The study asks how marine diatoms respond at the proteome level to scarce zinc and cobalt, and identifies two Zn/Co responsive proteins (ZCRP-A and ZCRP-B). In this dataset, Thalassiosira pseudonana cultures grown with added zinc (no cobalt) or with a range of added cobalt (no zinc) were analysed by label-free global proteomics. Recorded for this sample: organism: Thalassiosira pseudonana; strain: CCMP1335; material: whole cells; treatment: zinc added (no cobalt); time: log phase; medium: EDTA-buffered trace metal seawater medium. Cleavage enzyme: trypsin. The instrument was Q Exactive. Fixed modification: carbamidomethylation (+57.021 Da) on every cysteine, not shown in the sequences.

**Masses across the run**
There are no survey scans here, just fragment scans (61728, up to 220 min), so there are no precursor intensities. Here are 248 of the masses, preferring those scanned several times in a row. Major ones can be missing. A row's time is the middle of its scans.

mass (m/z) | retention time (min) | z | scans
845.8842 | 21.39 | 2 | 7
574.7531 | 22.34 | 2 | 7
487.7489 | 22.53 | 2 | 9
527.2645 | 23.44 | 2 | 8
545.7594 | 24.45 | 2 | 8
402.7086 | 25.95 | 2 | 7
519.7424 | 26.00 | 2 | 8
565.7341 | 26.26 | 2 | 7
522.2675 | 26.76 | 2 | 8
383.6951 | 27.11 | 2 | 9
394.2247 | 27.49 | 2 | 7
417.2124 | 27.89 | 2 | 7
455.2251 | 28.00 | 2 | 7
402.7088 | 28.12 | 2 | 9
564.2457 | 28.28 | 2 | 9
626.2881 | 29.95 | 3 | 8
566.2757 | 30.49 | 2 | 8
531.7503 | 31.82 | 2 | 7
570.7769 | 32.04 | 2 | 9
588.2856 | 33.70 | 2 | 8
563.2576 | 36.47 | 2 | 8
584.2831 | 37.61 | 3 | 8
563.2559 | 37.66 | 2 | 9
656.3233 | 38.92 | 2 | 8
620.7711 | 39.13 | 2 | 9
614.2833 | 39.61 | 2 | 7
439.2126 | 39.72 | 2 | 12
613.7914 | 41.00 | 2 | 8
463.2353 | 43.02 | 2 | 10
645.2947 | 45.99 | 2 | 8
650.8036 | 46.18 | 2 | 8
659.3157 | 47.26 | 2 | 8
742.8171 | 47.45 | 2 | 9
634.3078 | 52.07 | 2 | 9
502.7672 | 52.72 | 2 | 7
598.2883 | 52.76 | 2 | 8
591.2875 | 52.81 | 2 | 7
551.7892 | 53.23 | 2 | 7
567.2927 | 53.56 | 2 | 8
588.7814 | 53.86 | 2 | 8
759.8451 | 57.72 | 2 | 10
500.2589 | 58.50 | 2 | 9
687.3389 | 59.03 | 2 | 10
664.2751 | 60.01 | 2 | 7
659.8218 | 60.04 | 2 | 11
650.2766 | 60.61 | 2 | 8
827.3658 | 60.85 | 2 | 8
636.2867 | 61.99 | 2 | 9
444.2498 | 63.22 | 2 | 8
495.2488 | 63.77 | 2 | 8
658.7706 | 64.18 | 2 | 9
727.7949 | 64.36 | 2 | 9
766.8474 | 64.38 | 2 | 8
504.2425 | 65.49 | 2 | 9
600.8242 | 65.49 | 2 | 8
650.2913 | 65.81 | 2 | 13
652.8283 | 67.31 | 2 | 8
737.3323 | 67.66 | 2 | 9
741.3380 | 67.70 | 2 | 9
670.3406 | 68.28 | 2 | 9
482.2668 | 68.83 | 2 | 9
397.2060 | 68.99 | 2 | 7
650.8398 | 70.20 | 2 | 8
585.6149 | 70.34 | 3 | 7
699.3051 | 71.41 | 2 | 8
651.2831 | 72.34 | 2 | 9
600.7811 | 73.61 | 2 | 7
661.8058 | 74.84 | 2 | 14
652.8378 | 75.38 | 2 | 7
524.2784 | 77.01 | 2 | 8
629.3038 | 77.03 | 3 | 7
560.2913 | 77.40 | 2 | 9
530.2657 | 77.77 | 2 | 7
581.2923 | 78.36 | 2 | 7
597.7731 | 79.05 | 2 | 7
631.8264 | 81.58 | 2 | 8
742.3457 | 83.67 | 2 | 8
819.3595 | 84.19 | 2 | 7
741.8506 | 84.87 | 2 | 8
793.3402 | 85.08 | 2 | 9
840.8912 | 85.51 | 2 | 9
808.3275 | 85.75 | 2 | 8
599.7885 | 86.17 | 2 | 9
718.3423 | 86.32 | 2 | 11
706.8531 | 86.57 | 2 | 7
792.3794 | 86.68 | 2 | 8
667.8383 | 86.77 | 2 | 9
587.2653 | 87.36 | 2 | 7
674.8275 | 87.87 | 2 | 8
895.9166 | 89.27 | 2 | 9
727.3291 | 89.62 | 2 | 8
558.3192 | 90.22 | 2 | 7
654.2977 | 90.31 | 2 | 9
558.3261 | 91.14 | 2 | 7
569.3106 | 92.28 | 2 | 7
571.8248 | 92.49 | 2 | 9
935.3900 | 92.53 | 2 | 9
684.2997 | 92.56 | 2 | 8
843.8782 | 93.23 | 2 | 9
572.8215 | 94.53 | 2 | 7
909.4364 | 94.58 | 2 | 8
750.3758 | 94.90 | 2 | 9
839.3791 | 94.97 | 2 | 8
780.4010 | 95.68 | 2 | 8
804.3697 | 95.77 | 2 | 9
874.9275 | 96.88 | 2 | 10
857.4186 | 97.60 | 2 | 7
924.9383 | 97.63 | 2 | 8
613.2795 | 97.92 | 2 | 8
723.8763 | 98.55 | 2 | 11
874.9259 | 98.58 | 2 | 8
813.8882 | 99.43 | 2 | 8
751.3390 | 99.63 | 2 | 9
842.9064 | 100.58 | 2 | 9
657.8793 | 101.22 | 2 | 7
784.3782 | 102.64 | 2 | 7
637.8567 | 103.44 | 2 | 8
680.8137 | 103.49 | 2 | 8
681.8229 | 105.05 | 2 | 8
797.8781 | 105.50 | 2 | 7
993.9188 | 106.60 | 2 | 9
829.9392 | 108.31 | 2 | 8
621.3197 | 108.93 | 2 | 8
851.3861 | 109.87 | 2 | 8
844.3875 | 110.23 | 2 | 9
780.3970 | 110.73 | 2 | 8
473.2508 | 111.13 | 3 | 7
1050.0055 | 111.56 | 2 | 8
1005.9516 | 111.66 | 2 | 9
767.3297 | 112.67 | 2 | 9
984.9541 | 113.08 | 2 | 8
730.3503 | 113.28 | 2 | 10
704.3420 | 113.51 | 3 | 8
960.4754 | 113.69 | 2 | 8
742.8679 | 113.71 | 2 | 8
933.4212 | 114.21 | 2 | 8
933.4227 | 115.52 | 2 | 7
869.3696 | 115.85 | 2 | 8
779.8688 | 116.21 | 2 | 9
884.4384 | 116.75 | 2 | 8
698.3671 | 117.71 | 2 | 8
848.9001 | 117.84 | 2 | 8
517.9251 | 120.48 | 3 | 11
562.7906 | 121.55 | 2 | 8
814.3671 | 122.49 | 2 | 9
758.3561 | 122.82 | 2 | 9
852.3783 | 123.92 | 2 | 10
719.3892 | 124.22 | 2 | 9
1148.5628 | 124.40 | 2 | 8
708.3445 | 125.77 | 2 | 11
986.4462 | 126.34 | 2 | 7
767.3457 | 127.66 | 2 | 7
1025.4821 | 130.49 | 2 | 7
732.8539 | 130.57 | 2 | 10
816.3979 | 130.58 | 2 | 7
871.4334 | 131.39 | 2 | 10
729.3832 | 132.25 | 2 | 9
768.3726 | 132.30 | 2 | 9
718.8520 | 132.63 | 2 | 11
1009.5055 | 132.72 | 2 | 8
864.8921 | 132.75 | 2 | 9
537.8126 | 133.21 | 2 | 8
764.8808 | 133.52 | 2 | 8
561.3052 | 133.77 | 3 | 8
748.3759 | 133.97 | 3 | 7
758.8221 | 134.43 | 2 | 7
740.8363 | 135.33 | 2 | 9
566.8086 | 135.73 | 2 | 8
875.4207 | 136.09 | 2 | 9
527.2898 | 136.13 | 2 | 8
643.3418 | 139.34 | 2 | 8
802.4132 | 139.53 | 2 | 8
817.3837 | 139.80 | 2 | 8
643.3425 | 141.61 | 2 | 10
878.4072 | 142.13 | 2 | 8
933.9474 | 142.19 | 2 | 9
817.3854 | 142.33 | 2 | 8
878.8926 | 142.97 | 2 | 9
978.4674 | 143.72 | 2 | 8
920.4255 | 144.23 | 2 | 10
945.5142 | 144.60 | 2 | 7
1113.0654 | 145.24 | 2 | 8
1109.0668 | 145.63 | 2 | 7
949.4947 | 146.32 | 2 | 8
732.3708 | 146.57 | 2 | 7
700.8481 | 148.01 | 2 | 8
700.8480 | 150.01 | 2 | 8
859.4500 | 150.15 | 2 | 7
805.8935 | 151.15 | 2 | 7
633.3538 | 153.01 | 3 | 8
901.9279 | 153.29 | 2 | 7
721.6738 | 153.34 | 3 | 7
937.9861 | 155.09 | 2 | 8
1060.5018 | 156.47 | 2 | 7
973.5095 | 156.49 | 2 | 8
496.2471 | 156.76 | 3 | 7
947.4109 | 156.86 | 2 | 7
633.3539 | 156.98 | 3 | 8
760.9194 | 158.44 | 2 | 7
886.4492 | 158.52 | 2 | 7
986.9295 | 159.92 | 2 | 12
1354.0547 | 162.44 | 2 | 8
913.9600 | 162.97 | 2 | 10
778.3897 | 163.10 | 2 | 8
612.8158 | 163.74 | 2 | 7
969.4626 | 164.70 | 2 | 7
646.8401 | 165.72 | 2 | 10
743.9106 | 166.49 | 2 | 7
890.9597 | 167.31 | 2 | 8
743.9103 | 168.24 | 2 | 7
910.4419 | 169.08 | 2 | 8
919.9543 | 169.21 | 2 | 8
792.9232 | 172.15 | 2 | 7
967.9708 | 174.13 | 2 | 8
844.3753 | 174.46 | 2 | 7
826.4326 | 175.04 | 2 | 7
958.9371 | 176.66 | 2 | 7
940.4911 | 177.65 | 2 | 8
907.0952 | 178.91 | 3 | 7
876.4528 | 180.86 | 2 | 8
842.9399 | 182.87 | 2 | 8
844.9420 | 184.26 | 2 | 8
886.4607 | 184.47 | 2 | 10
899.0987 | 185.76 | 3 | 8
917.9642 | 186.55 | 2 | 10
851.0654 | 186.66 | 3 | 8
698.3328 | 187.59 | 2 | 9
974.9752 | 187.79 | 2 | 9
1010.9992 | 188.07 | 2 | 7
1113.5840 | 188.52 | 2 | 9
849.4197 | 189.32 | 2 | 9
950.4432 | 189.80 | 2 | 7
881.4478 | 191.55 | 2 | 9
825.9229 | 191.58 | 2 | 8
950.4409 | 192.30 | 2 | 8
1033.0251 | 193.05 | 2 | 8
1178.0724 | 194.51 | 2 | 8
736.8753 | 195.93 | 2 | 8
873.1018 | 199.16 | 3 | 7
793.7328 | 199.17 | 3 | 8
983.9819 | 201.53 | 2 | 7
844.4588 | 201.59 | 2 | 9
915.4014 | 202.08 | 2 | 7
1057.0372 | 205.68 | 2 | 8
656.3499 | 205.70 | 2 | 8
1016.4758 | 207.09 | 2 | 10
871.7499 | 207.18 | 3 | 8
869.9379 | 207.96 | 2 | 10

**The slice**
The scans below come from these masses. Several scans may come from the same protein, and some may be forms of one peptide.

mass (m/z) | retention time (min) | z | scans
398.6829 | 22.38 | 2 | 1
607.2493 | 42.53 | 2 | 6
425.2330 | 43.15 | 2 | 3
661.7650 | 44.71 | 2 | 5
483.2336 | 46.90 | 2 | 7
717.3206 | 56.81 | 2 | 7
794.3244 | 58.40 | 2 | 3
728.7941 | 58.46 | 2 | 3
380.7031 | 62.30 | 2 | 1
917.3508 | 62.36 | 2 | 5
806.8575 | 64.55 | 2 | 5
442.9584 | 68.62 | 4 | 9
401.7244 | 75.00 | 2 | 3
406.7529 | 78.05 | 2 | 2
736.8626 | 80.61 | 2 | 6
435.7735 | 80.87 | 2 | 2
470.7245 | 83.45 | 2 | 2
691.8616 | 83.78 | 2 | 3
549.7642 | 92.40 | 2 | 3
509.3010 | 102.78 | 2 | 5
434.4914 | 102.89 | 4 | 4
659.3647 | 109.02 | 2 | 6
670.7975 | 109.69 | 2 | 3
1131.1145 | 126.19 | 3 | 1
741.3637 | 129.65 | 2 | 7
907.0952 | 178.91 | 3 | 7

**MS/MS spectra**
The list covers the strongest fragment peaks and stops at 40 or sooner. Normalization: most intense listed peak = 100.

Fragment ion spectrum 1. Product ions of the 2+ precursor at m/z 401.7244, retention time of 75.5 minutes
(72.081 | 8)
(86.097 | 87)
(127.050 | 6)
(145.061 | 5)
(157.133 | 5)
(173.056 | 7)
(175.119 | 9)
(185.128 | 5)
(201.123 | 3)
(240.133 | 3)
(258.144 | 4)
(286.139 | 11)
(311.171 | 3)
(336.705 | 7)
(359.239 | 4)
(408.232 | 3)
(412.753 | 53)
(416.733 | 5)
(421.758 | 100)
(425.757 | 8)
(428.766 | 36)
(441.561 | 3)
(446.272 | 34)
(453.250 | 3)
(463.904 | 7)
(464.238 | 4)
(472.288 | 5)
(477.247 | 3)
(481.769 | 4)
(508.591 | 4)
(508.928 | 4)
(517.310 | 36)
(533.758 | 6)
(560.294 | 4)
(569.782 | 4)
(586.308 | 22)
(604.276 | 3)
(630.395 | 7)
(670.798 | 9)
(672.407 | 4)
Peak assignments: imm L/I (86.097) | y_5+ (517.310) | y_4+ (446.272) | b_3+ (286.139) | y_1+ (175.119) | b_2+ (173.056) | y_6+ (630.395) | a_2+ (145.061) | a_3+ (258.144) | y_3+ (359.239)
Matches:
1) GDLASALR (prob. 0.99)

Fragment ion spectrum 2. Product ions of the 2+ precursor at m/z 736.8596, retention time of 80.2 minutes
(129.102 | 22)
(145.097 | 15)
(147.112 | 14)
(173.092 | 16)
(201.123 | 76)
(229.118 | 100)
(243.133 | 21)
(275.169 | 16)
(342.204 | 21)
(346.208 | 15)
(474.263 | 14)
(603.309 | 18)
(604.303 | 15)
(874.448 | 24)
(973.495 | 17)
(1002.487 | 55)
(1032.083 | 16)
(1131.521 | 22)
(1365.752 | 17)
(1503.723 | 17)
Peak assignments: b_2+ (229.118) | a_2+ (201.123) | y_9+ (1002.487) | y_1-H2O+ (129.102) | y_10+ (1131.521) | b_3+ (342.204) | int LE (243.133) | y_5+ (603.309) | y_2+ (275.169) | y_3+ (346.208) | y_4+ (474.263) | y_1+ (147.112)
Matches:
1) DLLEGDQVEQAQK (prob. 0.90)

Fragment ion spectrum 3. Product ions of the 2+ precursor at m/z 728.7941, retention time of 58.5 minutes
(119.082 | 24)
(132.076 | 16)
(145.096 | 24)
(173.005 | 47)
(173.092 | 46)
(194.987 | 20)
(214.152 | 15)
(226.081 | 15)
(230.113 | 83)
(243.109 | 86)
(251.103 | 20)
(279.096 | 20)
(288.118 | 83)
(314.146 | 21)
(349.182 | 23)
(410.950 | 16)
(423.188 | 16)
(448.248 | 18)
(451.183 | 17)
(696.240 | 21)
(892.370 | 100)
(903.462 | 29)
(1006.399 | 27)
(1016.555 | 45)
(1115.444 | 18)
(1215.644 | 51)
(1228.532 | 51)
Peak assignments: y_8+ (892.370) | b_3+ (288.118) | b_2+ (173.092) | y_9+ (1006.399) | a_2+ (145.096) | y_6+ (696.240) | b_4+ (451.183) | a_4+ (423.188)
Matches:
1) TADYNPVCGCDGK (prob. 0.90)

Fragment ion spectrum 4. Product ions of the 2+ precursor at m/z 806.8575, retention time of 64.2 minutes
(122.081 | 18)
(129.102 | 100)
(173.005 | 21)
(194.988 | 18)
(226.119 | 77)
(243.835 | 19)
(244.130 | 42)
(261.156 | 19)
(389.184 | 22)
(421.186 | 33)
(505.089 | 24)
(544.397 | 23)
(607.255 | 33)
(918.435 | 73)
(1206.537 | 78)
Peak assignments: y_1-H2O+ (129.102) | y_10+ (1206.537) | b_2-H2O+ (226.119) | y_8+ (918.435) | b_2+ (244.130) | y_5+ (607.255) | y_3+ (421.186) | b_3-H2O+ (389.184) | y_2+ (261.156)
Matches:
1) DKYCQLPTGECNK (prob. 0.98)

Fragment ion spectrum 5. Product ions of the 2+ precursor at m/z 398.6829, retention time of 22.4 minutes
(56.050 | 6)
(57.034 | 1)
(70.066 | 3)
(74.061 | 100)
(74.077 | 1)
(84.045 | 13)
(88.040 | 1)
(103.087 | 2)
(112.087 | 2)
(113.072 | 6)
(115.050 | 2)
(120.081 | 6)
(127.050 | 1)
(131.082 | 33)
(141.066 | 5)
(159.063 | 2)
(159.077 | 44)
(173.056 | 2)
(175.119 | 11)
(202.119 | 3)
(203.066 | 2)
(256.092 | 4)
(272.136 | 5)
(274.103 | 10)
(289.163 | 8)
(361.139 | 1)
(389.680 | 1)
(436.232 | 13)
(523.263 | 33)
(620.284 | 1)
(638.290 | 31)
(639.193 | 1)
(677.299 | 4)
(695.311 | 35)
Peak assignments: a_1+ (74.061) | b_2+ (159.077) | y_6+ (695.311) | y_4+ (523.263) | a_2+ (131.082) | y_5+ (638.290) | y_3+ (436.232) | y_1+ (175.119) | b_3+ (274.103) | y_2+ (289.163) | imm F (120.081) | b_2-H2O+ (141.066) | y_2-NH3+ (272.136) | b_3-H2O+ (256.092) | y_6-H2O+ (677.299) | imm R-NH3 (112.087) | int DS (203.066) | int GD (173.056) | b_4+ (361.139) | y_5-H2O+ (620.284) | imm D (88.040) | p-H2O++ (389.680)
Matches:
1) TGDSFNR (prob. 0.95)

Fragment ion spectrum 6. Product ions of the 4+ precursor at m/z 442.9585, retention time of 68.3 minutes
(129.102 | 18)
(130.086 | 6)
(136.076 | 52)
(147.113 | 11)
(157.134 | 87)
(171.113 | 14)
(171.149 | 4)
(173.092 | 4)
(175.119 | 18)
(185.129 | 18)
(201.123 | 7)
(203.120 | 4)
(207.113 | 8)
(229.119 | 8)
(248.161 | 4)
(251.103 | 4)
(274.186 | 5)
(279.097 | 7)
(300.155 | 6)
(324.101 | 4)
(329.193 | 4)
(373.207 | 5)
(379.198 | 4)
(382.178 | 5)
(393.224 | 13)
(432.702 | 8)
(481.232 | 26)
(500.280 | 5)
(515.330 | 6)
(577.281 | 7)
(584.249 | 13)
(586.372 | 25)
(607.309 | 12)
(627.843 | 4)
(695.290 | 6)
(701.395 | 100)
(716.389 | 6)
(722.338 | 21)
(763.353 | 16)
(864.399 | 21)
Peak assignments: imm Y (136.076) | y_8++ (481.232) | y_7+ (864.399) | y_1+ (175.119) | y_6+ (763.353) | y_7++ (432.702) | y_4+ (577.281) | b_5+ (695.290) | y_6++ (382.178) | a_3+ (379.198)
Matches:
1) DKYCQLPTGECNKR (prob. 0.90)

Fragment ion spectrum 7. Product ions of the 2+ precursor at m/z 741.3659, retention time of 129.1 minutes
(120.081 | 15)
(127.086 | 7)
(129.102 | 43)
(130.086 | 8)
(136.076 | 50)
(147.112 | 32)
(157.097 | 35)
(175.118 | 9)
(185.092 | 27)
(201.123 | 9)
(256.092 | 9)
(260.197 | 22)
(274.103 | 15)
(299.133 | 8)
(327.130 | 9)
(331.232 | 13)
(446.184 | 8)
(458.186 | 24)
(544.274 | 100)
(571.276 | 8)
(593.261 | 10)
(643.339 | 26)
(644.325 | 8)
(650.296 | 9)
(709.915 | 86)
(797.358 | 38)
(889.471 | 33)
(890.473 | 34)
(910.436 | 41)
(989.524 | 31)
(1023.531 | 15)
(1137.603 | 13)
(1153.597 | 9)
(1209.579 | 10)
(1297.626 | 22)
Peak assignments: y_5+ (544.274) | y_1-H2O+ (129.102) | y_8+ M+1 (890.473) | y_8+ (889.471) | y_1+ (147.112) | y_6+ (643.339) | imm F (120.081) | b_3+ (274.103) | y_10+ (1137.603) | b_6+ (593.261) | b_3-H2O+ (256.092) | b_4-H2O+ (327.130) | y_1-NH3+ (130.086) | b_5+ (446.184)
Matches:
1) GDTATFFVVPDQGK (prob. 0.99)
Probably mixed in: SPSGEIIFGGETMR (2+, m/z 740.86): y_1+ (175.118) | b_2+ (185.092) | b_5+ (458.186) | y_6+ (650.296) | y_7+ (797.358) | y_9+ (1023.531)

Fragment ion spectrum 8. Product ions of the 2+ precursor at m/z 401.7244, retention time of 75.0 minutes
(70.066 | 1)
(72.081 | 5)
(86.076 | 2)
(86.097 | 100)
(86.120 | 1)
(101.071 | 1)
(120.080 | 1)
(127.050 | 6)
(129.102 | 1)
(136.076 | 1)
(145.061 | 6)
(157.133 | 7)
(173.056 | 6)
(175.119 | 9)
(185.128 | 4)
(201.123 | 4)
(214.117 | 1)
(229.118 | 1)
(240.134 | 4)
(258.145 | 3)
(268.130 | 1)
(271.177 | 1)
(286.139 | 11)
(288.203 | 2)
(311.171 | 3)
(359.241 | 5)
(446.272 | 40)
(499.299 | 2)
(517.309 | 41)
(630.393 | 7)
Same precursor as scan 1. Recurring here: scan 1's b_2+, b_3+, y_1+, y_3+, y_4+, y_5+ and y_6+.
Peak assignments: imm L/I (86.097) | y_5+ (517.309) | y_4+ (446.272) | b_3+ (286.139) | y_1+ (175.119) | int LA-CO (157.133) | y_6+ (630.393) | b_2+ (173.056) | a_2+ (145.061) | y_3+ (359.241) | int LA (185.128) | int DL-CO (201.123) | a_3+ (258.145) | y_2+ (288.203) | y_5-H2O+ (499.299) | y_2-NH3+ (271.177) | int DL (229.118) | b_3-H2O+ (268.130)
Matches:
1) GDLASALR (prob. 0.99)

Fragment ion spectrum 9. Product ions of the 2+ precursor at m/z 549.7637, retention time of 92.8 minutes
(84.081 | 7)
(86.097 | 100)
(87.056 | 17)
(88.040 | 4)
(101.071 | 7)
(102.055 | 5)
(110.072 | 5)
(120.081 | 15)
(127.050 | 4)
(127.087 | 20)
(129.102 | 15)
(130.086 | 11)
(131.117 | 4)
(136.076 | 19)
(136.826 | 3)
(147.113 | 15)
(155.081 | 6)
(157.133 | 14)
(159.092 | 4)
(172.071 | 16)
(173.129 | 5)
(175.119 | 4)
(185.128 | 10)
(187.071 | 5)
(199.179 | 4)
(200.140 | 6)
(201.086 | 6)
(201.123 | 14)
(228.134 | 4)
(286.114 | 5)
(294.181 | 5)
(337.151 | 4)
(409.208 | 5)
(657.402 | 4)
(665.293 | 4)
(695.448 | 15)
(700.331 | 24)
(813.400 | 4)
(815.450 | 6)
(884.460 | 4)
Peak assignments: imm L/I (86.097) | y_5+ (700.331) | imm Y (136.076) | imm N (87.056) | b_2+ (172.071) | imm F (120.081) | y_1-H2O+ (129.102) | y_1+ (147.113) | y_1-NH3+ (130.086) | imm K-NH3 (84.081) | imm Q (101.071) | int NI-CO (200.140) | y_2+ (294.181) | b_3+ (286.114) | y_3+ (409.208) | imm D (88.040) | y_6+ (813.400) | int NI (228.134)
Matches:
1) GNNIYQDFK (prob. 0.99)

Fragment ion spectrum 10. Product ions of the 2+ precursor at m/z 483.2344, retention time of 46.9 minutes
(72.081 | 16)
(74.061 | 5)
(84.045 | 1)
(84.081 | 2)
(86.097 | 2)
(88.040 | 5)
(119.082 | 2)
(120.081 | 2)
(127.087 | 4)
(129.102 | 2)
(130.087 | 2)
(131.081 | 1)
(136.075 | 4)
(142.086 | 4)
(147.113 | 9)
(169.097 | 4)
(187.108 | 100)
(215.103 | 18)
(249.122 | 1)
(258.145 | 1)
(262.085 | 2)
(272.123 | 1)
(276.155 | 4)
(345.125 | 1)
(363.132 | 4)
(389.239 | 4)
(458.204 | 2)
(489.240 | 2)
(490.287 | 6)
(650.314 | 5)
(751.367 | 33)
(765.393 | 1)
Peak assignments: a_2+ (187.108) | y_6+ (751.367) | b_2+ (215.103) | imm V (72.081) | y_1+ (147.113) | y_4+ (490.287) | imm T (74.061) | a_1+ (88.040) | y_5+ (650.314) | y_3+ (389.239) | y_2+ (276.155) | int TCT (363.132) | imm L/I (86.097) | y_1-H2O+ (129.102) | y_1-NH3+ (130.087) | int TC (262.085) | imm K-NH3 (84.081) | y_2-H2O+ (258.145) | int TCT-H2O (345.125) | imm E-H2O (84.045)
Matches:
1) DVTCTLEK (prob. 0.99)

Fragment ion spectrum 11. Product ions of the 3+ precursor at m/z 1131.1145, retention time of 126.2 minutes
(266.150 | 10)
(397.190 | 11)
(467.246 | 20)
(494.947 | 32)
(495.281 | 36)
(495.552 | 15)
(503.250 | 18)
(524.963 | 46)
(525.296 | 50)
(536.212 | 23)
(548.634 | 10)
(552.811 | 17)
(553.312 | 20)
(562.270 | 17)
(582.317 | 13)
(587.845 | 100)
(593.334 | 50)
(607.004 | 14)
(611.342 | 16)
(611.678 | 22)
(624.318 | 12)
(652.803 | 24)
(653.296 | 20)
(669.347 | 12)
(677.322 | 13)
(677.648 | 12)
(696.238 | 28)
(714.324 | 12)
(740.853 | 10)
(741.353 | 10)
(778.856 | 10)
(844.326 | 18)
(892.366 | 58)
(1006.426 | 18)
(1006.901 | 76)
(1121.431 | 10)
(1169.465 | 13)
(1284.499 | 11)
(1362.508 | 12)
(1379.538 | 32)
Peak assignments: y_18++ (1006.901) | y_8+ (892.366) | b_12+ (1379.538) | y_6+ (696.238) | y_5+ (536.212) | y_10+ (1169.465) | b_12-NH3+ (1362.508) | int PPAM (397.190) | y_11+ (1284.499) | int PPA (266.150)
Matches:
1) IATDMMEGNCQQPPAMCTADYNPVCGCDGK (prob. 0.60)

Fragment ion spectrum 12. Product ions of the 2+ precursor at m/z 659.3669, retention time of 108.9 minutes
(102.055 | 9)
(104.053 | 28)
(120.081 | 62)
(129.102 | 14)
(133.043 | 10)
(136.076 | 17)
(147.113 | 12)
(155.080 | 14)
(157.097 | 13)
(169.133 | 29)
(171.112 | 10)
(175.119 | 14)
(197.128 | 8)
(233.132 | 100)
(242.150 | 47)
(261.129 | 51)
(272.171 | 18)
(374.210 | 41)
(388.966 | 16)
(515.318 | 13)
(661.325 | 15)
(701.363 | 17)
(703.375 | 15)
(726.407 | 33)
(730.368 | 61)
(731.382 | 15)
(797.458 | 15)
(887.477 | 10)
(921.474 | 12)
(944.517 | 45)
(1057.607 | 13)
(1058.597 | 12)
Peak assignments: a_2+ (233.132) | imm F (120.081) | b_2+ (261.129) | y_9+ (944.517) | b_3+ (374.210) | y_7+ (726.407) | imm M (104.053) | y_8+ (797.458) | y_1-H2O+ (129.102) | y_5+ (515.318) | y_10+ (1057.607) | y_1+ (147.113) | int VA (171.112) | b_2-CH4SO+ (197.128)
Matches:
1) M(+15.99)IIFAPNPTVAK (prob. 0.99)

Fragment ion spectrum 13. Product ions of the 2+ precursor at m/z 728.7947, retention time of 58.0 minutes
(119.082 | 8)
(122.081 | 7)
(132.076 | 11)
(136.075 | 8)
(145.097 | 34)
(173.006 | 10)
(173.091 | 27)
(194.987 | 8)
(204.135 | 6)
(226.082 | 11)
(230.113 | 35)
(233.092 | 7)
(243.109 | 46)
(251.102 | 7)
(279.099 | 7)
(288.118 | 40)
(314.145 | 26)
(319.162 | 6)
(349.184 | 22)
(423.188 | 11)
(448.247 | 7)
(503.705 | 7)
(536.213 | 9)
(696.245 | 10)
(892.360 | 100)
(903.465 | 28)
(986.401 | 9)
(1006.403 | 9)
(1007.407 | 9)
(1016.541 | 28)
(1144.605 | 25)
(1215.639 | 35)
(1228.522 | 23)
Same precursor as scan 3 and at about the same time. The peaks in common include that scan's b_2+, b_3+, y_6+, y_8+ and y_9+.
Peak assignments: y_8+ (892.360) | b_3+ (288.118) | a_2+ (145.097) | b_2+ (173.091) | y_6+ (696.245) | y_9+ M+1 (1007.407) | y_5+ (536.213) | y_9+ (1006.403) | imm Y (136.075) | y_9++ (503.705) | y_2+ (204.135) | y_3+ (319.162)
Matches:
1) TADYNPVCGCDGK (prob. 0.99)

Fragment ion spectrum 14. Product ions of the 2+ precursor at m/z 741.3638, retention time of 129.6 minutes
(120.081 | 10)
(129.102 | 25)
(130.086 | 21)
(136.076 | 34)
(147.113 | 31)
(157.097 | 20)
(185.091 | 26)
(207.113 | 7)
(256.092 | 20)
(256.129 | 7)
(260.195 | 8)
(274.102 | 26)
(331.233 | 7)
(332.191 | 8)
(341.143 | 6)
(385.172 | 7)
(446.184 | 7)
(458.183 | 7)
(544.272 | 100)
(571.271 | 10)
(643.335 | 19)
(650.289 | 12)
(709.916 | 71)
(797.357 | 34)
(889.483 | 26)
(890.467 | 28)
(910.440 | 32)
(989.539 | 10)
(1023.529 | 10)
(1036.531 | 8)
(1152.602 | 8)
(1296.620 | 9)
Same precursor as scan 7. Shared peaks include scan 7's b_3+, b_5+, y_1+, y_5+, y_6+ and y_8+.
Peak assignments: y_5+ (544.272) | y_1+ (147.113) | b_3+ (274.102) | y_8+ (889.483) | y_1-H2O+ (129.102) | y_1-NH3+ (130.086) | b_3-H2O+ (256.092) | y_6+ (643.335) | imm F (120.081) | y_9+ (1036.531) | y_3+ (332.191) | b_5+ (446.184) | int PDQ (341.143)
Matches:
1) GDTATFFVVPDQGK (prob. 0.99)

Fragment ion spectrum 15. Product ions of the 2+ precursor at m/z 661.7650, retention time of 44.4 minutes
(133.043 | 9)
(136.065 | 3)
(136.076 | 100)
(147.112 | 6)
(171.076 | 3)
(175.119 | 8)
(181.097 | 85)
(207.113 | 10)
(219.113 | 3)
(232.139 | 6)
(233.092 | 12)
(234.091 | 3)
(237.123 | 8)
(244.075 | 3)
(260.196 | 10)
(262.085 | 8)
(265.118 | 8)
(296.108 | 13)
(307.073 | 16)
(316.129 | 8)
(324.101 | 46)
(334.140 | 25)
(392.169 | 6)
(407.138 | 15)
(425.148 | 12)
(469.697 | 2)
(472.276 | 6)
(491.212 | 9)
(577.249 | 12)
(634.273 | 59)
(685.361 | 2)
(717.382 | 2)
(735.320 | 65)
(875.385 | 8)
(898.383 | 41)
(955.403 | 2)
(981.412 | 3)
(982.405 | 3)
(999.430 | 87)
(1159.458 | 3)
Peak assignments: imm Y (136.076) | y_9+ (999.430) | y_7+ (735.320) | y_6+ (634.273) | b_2+ (324.101) | y_8+ (898.383) | b_3-H2O+ (407.138) | a_2+ (296.108) | y_5+ (577.249) | b_3+ (425.148) | imm C(cam) (133.043) | y_9-H2O++ (491.212) | y_1+ (175.119) | int TY-CO (237.123) | int CT (262.085) | int TY (265.118) | y_3+ (392.169) | y_2+ (232.139) | y_10+ (1159.458) | int CT-CO (234.091) | int CT-H2O (244.075) | y_9-NH3+ (982.405) | y_9-H2O+ (981.412)
Matches:
1) YCTYTGGQCGR (prob. 0.99)

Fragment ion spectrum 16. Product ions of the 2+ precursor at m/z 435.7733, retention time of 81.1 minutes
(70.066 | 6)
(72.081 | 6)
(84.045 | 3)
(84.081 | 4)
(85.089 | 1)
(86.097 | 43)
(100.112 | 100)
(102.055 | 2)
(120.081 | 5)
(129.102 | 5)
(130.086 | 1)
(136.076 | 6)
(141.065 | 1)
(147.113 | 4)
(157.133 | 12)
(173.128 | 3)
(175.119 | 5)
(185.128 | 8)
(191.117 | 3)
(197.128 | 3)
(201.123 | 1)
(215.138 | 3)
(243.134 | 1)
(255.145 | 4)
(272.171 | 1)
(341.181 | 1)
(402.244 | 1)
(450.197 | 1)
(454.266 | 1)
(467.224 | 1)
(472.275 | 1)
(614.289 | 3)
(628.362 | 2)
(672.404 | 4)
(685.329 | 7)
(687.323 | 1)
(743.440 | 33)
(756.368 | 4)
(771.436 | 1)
Peak assignments: no ion series assigned
Matches: no confident match

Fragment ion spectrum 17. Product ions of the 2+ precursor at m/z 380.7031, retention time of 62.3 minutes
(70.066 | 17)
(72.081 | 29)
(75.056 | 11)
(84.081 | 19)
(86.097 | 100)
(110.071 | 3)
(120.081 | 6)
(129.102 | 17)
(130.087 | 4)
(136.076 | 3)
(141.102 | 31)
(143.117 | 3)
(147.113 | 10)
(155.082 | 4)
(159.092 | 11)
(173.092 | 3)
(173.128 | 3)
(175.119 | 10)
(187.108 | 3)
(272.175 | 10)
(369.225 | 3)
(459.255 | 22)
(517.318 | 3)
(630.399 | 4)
Peak assignments: no ion series assigned
Matches: no confident match

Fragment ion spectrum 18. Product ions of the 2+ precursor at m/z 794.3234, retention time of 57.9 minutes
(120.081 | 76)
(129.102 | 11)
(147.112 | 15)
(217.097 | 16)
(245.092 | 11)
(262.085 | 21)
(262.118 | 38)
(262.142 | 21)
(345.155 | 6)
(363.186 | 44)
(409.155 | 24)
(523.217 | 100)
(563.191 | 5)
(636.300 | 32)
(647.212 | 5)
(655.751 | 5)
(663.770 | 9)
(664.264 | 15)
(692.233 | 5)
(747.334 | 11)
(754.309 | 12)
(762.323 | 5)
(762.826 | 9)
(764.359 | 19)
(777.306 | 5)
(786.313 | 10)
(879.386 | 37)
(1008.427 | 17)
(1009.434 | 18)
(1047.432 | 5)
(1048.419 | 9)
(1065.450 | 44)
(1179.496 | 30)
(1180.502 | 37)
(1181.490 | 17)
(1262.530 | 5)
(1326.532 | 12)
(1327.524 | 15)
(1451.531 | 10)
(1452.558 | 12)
Peak assignments: y_4+ (523.217) | imm F (120.081) | y_3+ (363.186) | b_2+ (262.118) | y_7+ (879.386) | y_10+ M+1 (1180.502) | y_5+ (636.300) | y_10+ (1179.496) | b_3+ (409.155) | y_2+ (262.142) | int NM(+15.99) (262.085) | y_6+ (764.359) | y_8+ M+1 (1009.434) | y_8+ (1008.427) | y_1+ (147.112) | y_6-NH3+ (747.334) | b_2-NH3+ (245.092) | y_1-H2O+ (129.102) | y_11++ (663.770) | b_3-CH4SO+ (345.155) | b_5-NH3+ (563.191) | y_11-CH4SO+ (1262.530) | p-CH4SO++ (762.323) | b_6-NH3+ (692.233)
Matches:
1) FNM(+15.99)NGEDQICTDK (prob. 0.99)

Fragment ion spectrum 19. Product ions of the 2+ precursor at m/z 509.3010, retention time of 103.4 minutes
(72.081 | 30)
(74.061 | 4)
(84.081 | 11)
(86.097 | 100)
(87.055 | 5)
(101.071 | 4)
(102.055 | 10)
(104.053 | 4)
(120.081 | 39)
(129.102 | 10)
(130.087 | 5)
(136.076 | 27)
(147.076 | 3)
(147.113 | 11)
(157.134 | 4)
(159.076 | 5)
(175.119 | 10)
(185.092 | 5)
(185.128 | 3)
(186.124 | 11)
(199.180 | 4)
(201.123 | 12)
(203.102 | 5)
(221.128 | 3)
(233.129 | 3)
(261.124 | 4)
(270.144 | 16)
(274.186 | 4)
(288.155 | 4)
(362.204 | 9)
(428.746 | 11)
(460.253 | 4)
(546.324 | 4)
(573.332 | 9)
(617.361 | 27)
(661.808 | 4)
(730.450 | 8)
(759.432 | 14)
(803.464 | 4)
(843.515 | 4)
Peak assignments: imm L/I (86.097) | y_6+ (617.361) | b_3-H2O+ (270.144) | int SL (201.123) | imm K-NH3 (84.081) | y_1+ (147.113) | y_1-H2O+ (129.102) | y_3+ (362.204) | y_7+ (730.450) | y_1-NH3+ (130.087) | int IA-CO (157.134) | y_5+ (546.324) | b_3+ (288.155) | imm Q (101.071) | a_2+ (147.076) | int IA (185.128)
Matches:
1) SSLIAAISQK (prob. 0.99)

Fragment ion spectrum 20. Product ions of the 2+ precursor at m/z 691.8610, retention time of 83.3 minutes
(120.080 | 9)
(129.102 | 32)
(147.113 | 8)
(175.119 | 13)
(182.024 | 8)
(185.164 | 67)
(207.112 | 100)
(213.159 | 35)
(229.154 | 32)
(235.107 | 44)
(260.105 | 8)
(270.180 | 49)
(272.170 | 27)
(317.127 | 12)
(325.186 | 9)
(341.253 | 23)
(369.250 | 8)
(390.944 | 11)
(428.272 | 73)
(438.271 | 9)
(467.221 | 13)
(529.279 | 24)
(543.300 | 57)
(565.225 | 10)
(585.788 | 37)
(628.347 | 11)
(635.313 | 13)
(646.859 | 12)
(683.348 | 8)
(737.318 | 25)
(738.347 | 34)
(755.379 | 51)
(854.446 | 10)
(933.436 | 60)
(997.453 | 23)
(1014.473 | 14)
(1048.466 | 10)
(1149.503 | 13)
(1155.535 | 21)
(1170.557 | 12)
Peak assignments: y_3+ (428.272) | a_2+ (185.164) | y_4+ (543.300) | y_6+ (755.379) | b_3+ (270.180) | y_10++ (585.788) | b_2+ (213.159) | y_6-NH3+ (738.347) | y_2+ (272.170) | b_5+ (529.279) | y_8-NH3+ (997.453) | a_4+ (341.253) | y_8+ (1014.473) | y_1+ (175.119) | y_11++ (635.313) | y_10+ (1170.557) | int GVC (317.127) | b_6+ (628.347) | y_7+ (854.446) | p-NH3++ (683.348) | b_4+ (369.250) | int VC (260.105)
Matches:
1) LVGVCVPDDRPR (prob. 0.99)

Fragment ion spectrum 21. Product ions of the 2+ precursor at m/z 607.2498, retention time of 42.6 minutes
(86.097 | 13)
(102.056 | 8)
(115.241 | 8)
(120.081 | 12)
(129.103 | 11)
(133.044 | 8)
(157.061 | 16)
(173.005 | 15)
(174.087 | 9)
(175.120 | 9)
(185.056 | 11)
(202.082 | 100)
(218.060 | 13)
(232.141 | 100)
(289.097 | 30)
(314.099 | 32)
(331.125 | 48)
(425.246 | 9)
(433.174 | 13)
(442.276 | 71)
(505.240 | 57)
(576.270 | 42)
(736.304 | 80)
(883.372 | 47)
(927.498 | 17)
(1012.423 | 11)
Peak assignments: y_2+ (232.141) | b_2+ (202.082) | y_7+ (736.304) | y_5+ (505.240) | b_3+ (331.125) | y_8+ (883.372) | y_6+ (576.270) | b_3-NH3+ (314.099) | int CAG (289.097) | imm F (120.081) | y_9+ (1012.423) | b_2-NH3+ (185.056) | y_1+ (175.120) | a_2+ (174.087) | imm C(cam) (133.044) | imm E (102.056)
Matches:
1) SNEFCAGTDGR (prob. 0.99)

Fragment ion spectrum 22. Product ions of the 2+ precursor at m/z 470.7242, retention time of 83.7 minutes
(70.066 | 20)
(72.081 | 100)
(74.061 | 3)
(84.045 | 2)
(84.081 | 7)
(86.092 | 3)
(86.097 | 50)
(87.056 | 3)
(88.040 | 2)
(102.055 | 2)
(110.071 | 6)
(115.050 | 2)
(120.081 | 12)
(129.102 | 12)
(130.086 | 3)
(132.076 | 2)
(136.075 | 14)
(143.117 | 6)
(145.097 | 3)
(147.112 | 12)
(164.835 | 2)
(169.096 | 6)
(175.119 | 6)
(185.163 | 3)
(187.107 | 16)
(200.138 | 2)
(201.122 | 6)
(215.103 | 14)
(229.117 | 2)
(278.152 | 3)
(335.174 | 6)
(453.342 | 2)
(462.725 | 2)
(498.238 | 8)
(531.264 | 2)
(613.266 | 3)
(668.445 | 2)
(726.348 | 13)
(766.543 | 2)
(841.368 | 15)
Peak assignments: imm V (72.081) | imm L/I (86.097) | a_2+ (187.107) | y_7+ (841.368) | imm Y (136.075) | b_2+ (215.103) | y_6+ (726.348) | y_1+ (147.112) | y_1-H2O+ (129.102) | y_4+ (498.238) | imm K-NH3 (84.081) | y_3+ (335.174) | int DL-CO (201.122) | y_2+ (278.152) | y_1-NH3+ (130.086) | y_5+ (613.266) | int DL (229.117) | imm D (88.040)
Matches:
1) VDLDYGMK (prob. 0.99)

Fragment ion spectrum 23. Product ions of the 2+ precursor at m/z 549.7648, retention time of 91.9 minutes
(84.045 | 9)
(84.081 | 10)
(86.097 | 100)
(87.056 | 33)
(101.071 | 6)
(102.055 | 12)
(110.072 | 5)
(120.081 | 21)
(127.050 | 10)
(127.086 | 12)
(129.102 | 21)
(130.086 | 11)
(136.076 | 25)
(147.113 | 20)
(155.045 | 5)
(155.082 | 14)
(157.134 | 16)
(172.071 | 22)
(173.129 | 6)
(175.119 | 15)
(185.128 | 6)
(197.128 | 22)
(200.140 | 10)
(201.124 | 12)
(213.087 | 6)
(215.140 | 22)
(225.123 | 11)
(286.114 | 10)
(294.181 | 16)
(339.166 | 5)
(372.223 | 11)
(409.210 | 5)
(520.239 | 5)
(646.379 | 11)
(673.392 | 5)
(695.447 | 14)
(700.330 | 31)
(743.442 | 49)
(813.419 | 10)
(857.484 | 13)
Same precursor as scan 9. Recurring here: scan 9's b_2+, b_3+, y_1+, y_2+, y_3+, y_5+ and y_6+.
Peak assignments: imm L/I (86.097) | imm N (87.056) | y_5+ (700.330) | imm Y (136.076) | b_2+ (172.071) | imm F (120.081) | y_1-H2O+ (129.102) | y_1+ (147.113) | y_2+ (294.181) | y_1-NH3+ (130.086) | imm K-NH3 (84.081) | y_6+ (813.419) | b_3+ (286.114) | imm Q-NH3 (84.045) | imm Q (101.071) | y_4-NH3+ (520.239) | y_3+ (409.210) | b_2-NH3+ (155.045)
Matches:
1) GNNIYQDFK (prob. 0.99)

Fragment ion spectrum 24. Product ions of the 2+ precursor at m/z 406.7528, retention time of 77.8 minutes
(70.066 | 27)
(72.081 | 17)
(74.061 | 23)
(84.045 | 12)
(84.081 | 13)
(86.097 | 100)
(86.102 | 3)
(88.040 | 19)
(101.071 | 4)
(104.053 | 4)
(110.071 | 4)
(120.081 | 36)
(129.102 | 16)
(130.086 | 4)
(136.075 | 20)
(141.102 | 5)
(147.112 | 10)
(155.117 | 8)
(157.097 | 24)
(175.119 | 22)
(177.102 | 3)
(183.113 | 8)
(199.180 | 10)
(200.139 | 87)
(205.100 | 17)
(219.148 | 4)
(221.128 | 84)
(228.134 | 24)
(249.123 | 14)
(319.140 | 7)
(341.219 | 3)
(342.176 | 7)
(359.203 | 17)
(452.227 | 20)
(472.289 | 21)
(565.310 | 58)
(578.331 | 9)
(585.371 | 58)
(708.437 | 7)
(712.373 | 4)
Peak assignments: imm L/I (86.097) | a_2+ (200.139) | y_5+ (585.371) | imm P (70.066) | b_2+ (228.134) | y_1+ (175.119) | y_4+ (472.289) | y_3+ (359.203) | y_3-NH3+ (342.176) | b_3+ (341.219)
Matches:
1) NIILPSR (prob. 0.80)

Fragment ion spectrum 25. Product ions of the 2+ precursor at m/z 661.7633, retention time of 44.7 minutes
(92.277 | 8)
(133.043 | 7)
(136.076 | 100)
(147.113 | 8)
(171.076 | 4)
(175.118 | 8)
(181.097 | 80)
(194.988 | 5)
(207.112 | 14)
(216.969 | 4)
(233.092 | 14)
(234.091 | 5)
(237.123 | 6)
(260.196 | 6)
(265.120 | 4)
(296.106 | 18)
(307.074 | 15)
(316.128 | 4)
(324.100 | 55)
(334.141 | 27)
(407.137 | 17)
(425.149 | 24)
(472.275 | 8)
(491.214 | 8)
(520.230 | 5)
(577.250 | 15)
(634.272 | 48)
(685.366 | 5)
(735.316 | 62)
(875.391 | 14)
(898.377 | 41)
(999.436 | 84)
The same precursor as scan 15 and at about the same time. Recurring here: that scan's b_2+, b_3+, y_1+, y_5+, y_6+, y_7+, y_8+ and y_9+.
Peak assignments: imm Y (136.076) | y_9+ (999.436) | y_7+ (735.316) | b_2+ (324.100) | y_6+ (634.272) | y_8+ (898.377) | b_3+ (425.149) | a_2+ (296.106) | b_3-H2O+ (407.137) | y_5+ (577.250) | y_9-H2O++ (491.214) | y_1+ (175.118) | imm C(cam) (133.043) | int TY-CO (237.123) | y_4+ (520.230) | int TY (265.120)
Matches:
1) YCTYTGGQCGR (prob. 0.99)

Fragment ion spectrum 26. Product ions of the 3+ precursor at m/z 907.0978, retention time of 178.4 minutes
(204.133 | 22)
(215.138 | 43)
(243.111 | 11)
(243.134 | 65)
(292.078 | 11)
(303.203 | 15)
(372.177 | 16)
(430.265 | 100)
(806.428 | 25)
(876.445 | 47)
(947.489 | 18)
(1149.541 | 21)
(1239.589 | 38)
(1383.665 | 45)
Peak assignments: b_2+ (243.134) | y_8+ (876.445) | a_2+ (215.138) | y_2+ (204.133) | y_11+ (1149.541) | y_9+ (947.489) | b_3+ (372.177) | y_3+ (303.203)
Matches:
1) IEEFAAEKPYGFTSSDAAMEELVGK (prob. 0.90)

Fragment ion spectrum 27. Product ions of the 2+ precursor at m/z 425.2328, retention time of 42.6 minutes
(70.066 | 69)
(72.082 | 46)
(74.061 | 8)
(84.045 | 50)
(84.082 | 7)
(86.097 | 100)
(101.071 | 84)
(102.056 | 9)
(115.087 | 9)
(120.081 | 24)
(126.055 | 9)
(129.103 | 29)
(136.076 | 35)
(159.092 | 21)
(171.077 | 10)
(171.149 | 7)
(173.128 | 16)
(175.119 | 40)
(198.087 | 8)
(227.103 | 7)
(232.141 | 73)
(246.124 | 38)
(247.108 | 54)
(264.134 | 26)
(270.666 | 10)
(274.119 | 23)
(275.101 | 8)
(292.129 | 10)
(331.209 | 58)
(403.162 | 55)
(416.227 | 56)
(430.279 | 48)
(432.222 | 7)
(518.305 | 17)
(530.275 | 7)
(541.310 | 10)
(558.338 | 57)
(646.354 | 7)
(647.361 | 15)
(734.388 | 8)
Peak assignments: a_1+ (101.071) | y_2+ (232.141) | y_3+ (331.209) | y_5+ (558.338) | p-H2O++ (416.227) | b_3-NH3+ (403.162) | imm Q-NH3 (84.045) | y_4+ (430.279) | imm V (72.082) | y_1+ (175.119) | imm Y (136.076) | a_2+ (264.134) | b_2-H2O+ (274.119) | b_2+ (292.129) | y_5-NH3+ (541.310) | b_2-NH3+ (275.101)
Matches:
1) QYQVVGR (prob. 0.99)

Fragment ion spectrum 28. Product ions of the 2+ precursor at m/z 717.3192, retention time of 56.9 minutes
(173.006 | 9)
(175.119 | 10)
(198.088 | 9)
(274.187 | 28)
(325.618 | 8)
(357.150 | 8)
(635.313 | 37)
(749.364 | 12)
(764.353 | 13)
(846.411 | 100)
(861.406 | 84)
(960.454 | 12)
Peak assignments: y_7+ (846.411) | y_5+ (635.313) | y_8+ (960.454) | y_6+ (749.364) | y_1+ (175.119)
Matches:
1) AGTDENPNPEAYR (prob. 0.90)

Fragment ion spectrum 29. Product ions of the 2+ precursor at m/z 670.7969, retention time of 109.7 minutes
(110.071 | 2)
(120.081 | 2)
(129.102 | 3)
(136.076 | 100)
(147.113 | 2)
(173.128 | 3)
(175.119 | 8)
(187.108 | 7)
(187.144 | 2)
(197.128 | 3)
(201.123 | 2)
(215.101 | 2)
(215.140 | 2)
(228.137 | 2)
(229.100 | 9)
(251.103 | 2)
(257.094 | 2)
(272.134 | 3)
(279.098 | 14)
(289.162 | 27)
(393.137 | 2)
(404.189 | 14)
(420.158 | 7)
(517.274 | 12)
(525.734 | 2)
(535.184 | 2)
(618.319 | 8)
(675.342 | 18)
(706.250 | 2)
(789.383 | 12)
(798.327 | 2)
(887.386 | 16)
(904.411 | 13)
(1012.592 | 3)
Peak assignments: imm Y (136.076) | y_2+ (289.162) | y_6+ (675.342) | y_8-NH3+ (887.386) | y_3+ (404.189) | int YD (279.098) | y_8+ (904.411) | y_4+ (517.274) | y_7+ (789.383) | y_1+ (175.119) | y_5+ (618.319) | int TL-H2O (197.128) | y_2-NH3+ (272.134) | int TL (215.140) | b_6-NH3+ (706.250) | int TL-CO (187.144) | int YD-CO (251.103) | int YDN (393.137)
Matches:
1) CLYDNGTLDNR (prob. 0.99)

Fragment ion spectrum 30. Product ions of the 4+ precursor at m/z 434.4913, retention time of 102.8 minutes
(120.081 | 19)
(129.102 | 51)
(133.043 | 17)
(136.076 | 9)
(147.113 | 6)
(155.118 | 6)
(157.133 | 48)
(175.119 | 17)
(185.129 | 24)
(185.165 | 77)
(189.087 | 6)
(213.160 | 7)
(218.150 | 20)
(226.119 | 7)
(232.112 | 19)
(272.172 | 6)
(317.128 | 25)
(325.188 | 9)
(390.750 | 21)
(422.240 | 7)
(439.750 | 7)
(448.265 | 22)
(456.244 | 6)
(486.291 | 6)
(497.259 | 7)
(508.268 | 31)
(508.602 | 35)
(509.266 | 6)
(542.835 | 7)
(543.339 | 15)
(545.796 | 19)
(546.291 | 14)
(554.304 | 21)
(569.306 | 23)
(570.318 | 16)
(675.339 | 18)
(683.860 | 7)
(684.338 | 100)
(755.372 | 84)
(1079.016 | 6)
Peak assignments: a_2+ (185.165) | y_13+++ M+1 (508.602) | y_13+++ (508.268) | int GVC (317.128) | y_7++ (448.265) | y_9++ (554.304) | y_6++ (390.750) | y_9-NH3++ (545.796) | y_11-NH3++ (675.339) | imm C(cam) (133.043) | y_1+ (175.119) | b_2+ (213.160) | y_7-NH3++ (439.750) | y_11++ (683.860) | y_11+++ (456.244)
Matches:
1) LVGVCVPDDRPRPVR (prob. 0.90)

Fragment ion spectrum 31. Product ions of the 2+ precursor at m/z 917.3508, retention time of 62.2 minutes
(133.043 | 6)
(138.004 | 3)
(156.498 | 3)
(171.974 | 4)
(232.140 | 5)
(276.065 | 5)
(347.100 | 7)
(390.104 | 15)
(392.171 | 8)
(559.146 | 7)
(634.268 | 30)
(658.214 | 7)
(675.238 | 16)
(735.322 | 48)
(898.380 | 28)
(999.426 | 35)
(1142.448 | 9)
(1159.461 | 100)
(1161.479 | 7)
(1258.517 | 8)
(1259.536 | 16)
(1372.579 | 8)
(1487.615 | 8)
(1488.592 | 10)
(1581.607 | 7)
Peak assignments: y_10+ (1159.461) | y_7+ (735.322) | y_9+ (999.426) | y_6+ (634.268) | y_8+ (898.380) | b_6+ (675.238) | int CDN (390.104) | y_10-NH3+ (1142.448) | y_12+ (1372.579) | y_11+ (1258.517) | y_13+ (1487.615) | y_3+ (392.171) | b_6-NH3+ (658.214) | b_5-NH3+ (559.146) | b_3+ (347.100) | imm C(cam) (133.043) | int CD (276.065) | y_2+ (232.140)
Matches:
1) GECDNVCTYTGGQCGR (prob. 0.99)

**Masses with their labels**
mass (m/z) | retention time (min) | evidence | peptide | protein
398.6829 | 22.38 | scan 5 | TGDSFNR | Kazal-like domain-containing protein (B8C788)
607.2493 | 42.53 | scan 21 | SNEFCAGTDGR | Kazal-like domain-containing protein (B8C788)
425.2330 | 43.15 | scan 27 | QYQVVGR | RL18a
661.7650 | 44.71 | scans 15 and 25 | YCTYTGGQCGR | Kazal-like domain-containing protein (B8C788)
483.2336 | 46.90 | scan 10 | DVTCTLEK | Kazal-like domain-containing protein (B8C788)
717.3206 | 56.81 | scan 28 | AGTDENPNPEAYR | RL18a
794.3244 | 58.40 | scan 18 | FNM(+15.99)NGEDQICTDK | Kazal-like domain-containing protein (B8C788)
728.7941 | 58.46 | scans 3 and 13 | TADYNPVCGCDGK | Kazal-like domain-containing protein (B8C788)
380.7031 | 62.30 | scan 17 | unknown | -
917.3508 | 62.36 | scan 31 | GECDNVCTYTGGQCGR | a variant or close relative of Kazal-like domain-containing protein (B8C788)
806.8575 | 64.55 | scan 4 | DKYCQLPTGECNK | Kazal-like domain-containing protein (B8C788)
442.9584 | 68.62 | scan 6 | DKYCQLPTGECNKR | Kazal-like domain-containing protein (B8C788)
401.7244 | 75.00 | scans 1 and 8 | GDLASALR | a variant or close relative of Kazal-like domain-containing protein (B8C788)
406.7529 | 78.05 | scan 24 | NIILPSR (uncertain) | peptidylprolyl isomerase (B8BZS4), if the peptide is right
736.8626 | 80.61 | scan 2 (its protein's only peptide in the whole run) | DLLEGDQVEQAQK | RPN3 (rests on one peptide)
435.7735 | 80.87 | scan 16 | unknown | -
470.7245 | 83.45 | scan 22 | VDLDYGMK | Uncharacterized protein (B8BUW3)
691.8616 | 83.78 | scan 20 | LVGVCVPDDRPR | Kazal-like domain-containing protein (B8C788)
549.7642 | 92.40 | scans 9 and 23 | GNNIYQDFK | PsbP C-terminal domain-containing protein (B8BVA7)
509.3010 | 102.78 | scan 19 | SSLIAAISQK | PsbP C-terminal domain-containing protein (B8BVA7)
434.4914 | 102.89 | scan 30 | LVGVCVPDDRPRPVR | Kazal-like domain-containing protein (B8C788)
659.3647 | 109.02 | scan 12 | M(+15.99)IIFAPNPTVAK | RL18a
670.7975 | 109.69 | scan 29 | CLYDNGTLDNR | Kazal-like domain-containing protein (B8C788)
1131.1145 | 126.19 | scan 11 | IATDMMEGNCQQPPAMCTADYNPVCGCDGK (uncertain) | Kazal-like domain-containing protein (B8C788), if the peptide is right
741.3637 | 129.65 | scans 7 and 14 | GDTATFFVVPDQGK | PsbP C-terminal domain-containing protein (B8BVA7)
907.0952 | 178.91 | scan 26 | IEEFAAEKPYGFTSSDAAMEELVGK | Uncharacterized protein (B8BUW3)

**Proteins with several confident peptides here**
- Scans 1, 3, 4, 5, 6, 8, 10, 13, 15, 18, 20, 21, 25, 29, 30 and 31: 13 peptides of Kazal-like domain-containing protein (THAPSDRAFT_23813, B8C788, Thalassiosira pseudonana) or of its close relatives. Scan 11 may belong here too.
- Scans 7, 9, 14, 19 and 23: 3 peptides of PsbP C-terminal domain-containing protein (THAPSDRAFT_2770, B8BVA7, Thalassiosira pseudonana). These scans cover residues 177-190 and 204-222 of its 315 residues.
- Scans 12, 27 and 28: 3 peptides of 60S ribosomal protein L18a (RL18a, B8BZG7, Thalassiosira pseudonana). These scans cover residues 9-15 and 17-41 of its 183 residues.
- Scans 22 and 26: 2 peptides of Uncharacterized protein (THAPSDRAFT_268304, B8BUW3, Thalassiosira pseudonana). These scans cover residues 47-54 and 133-157 of its 188 residues.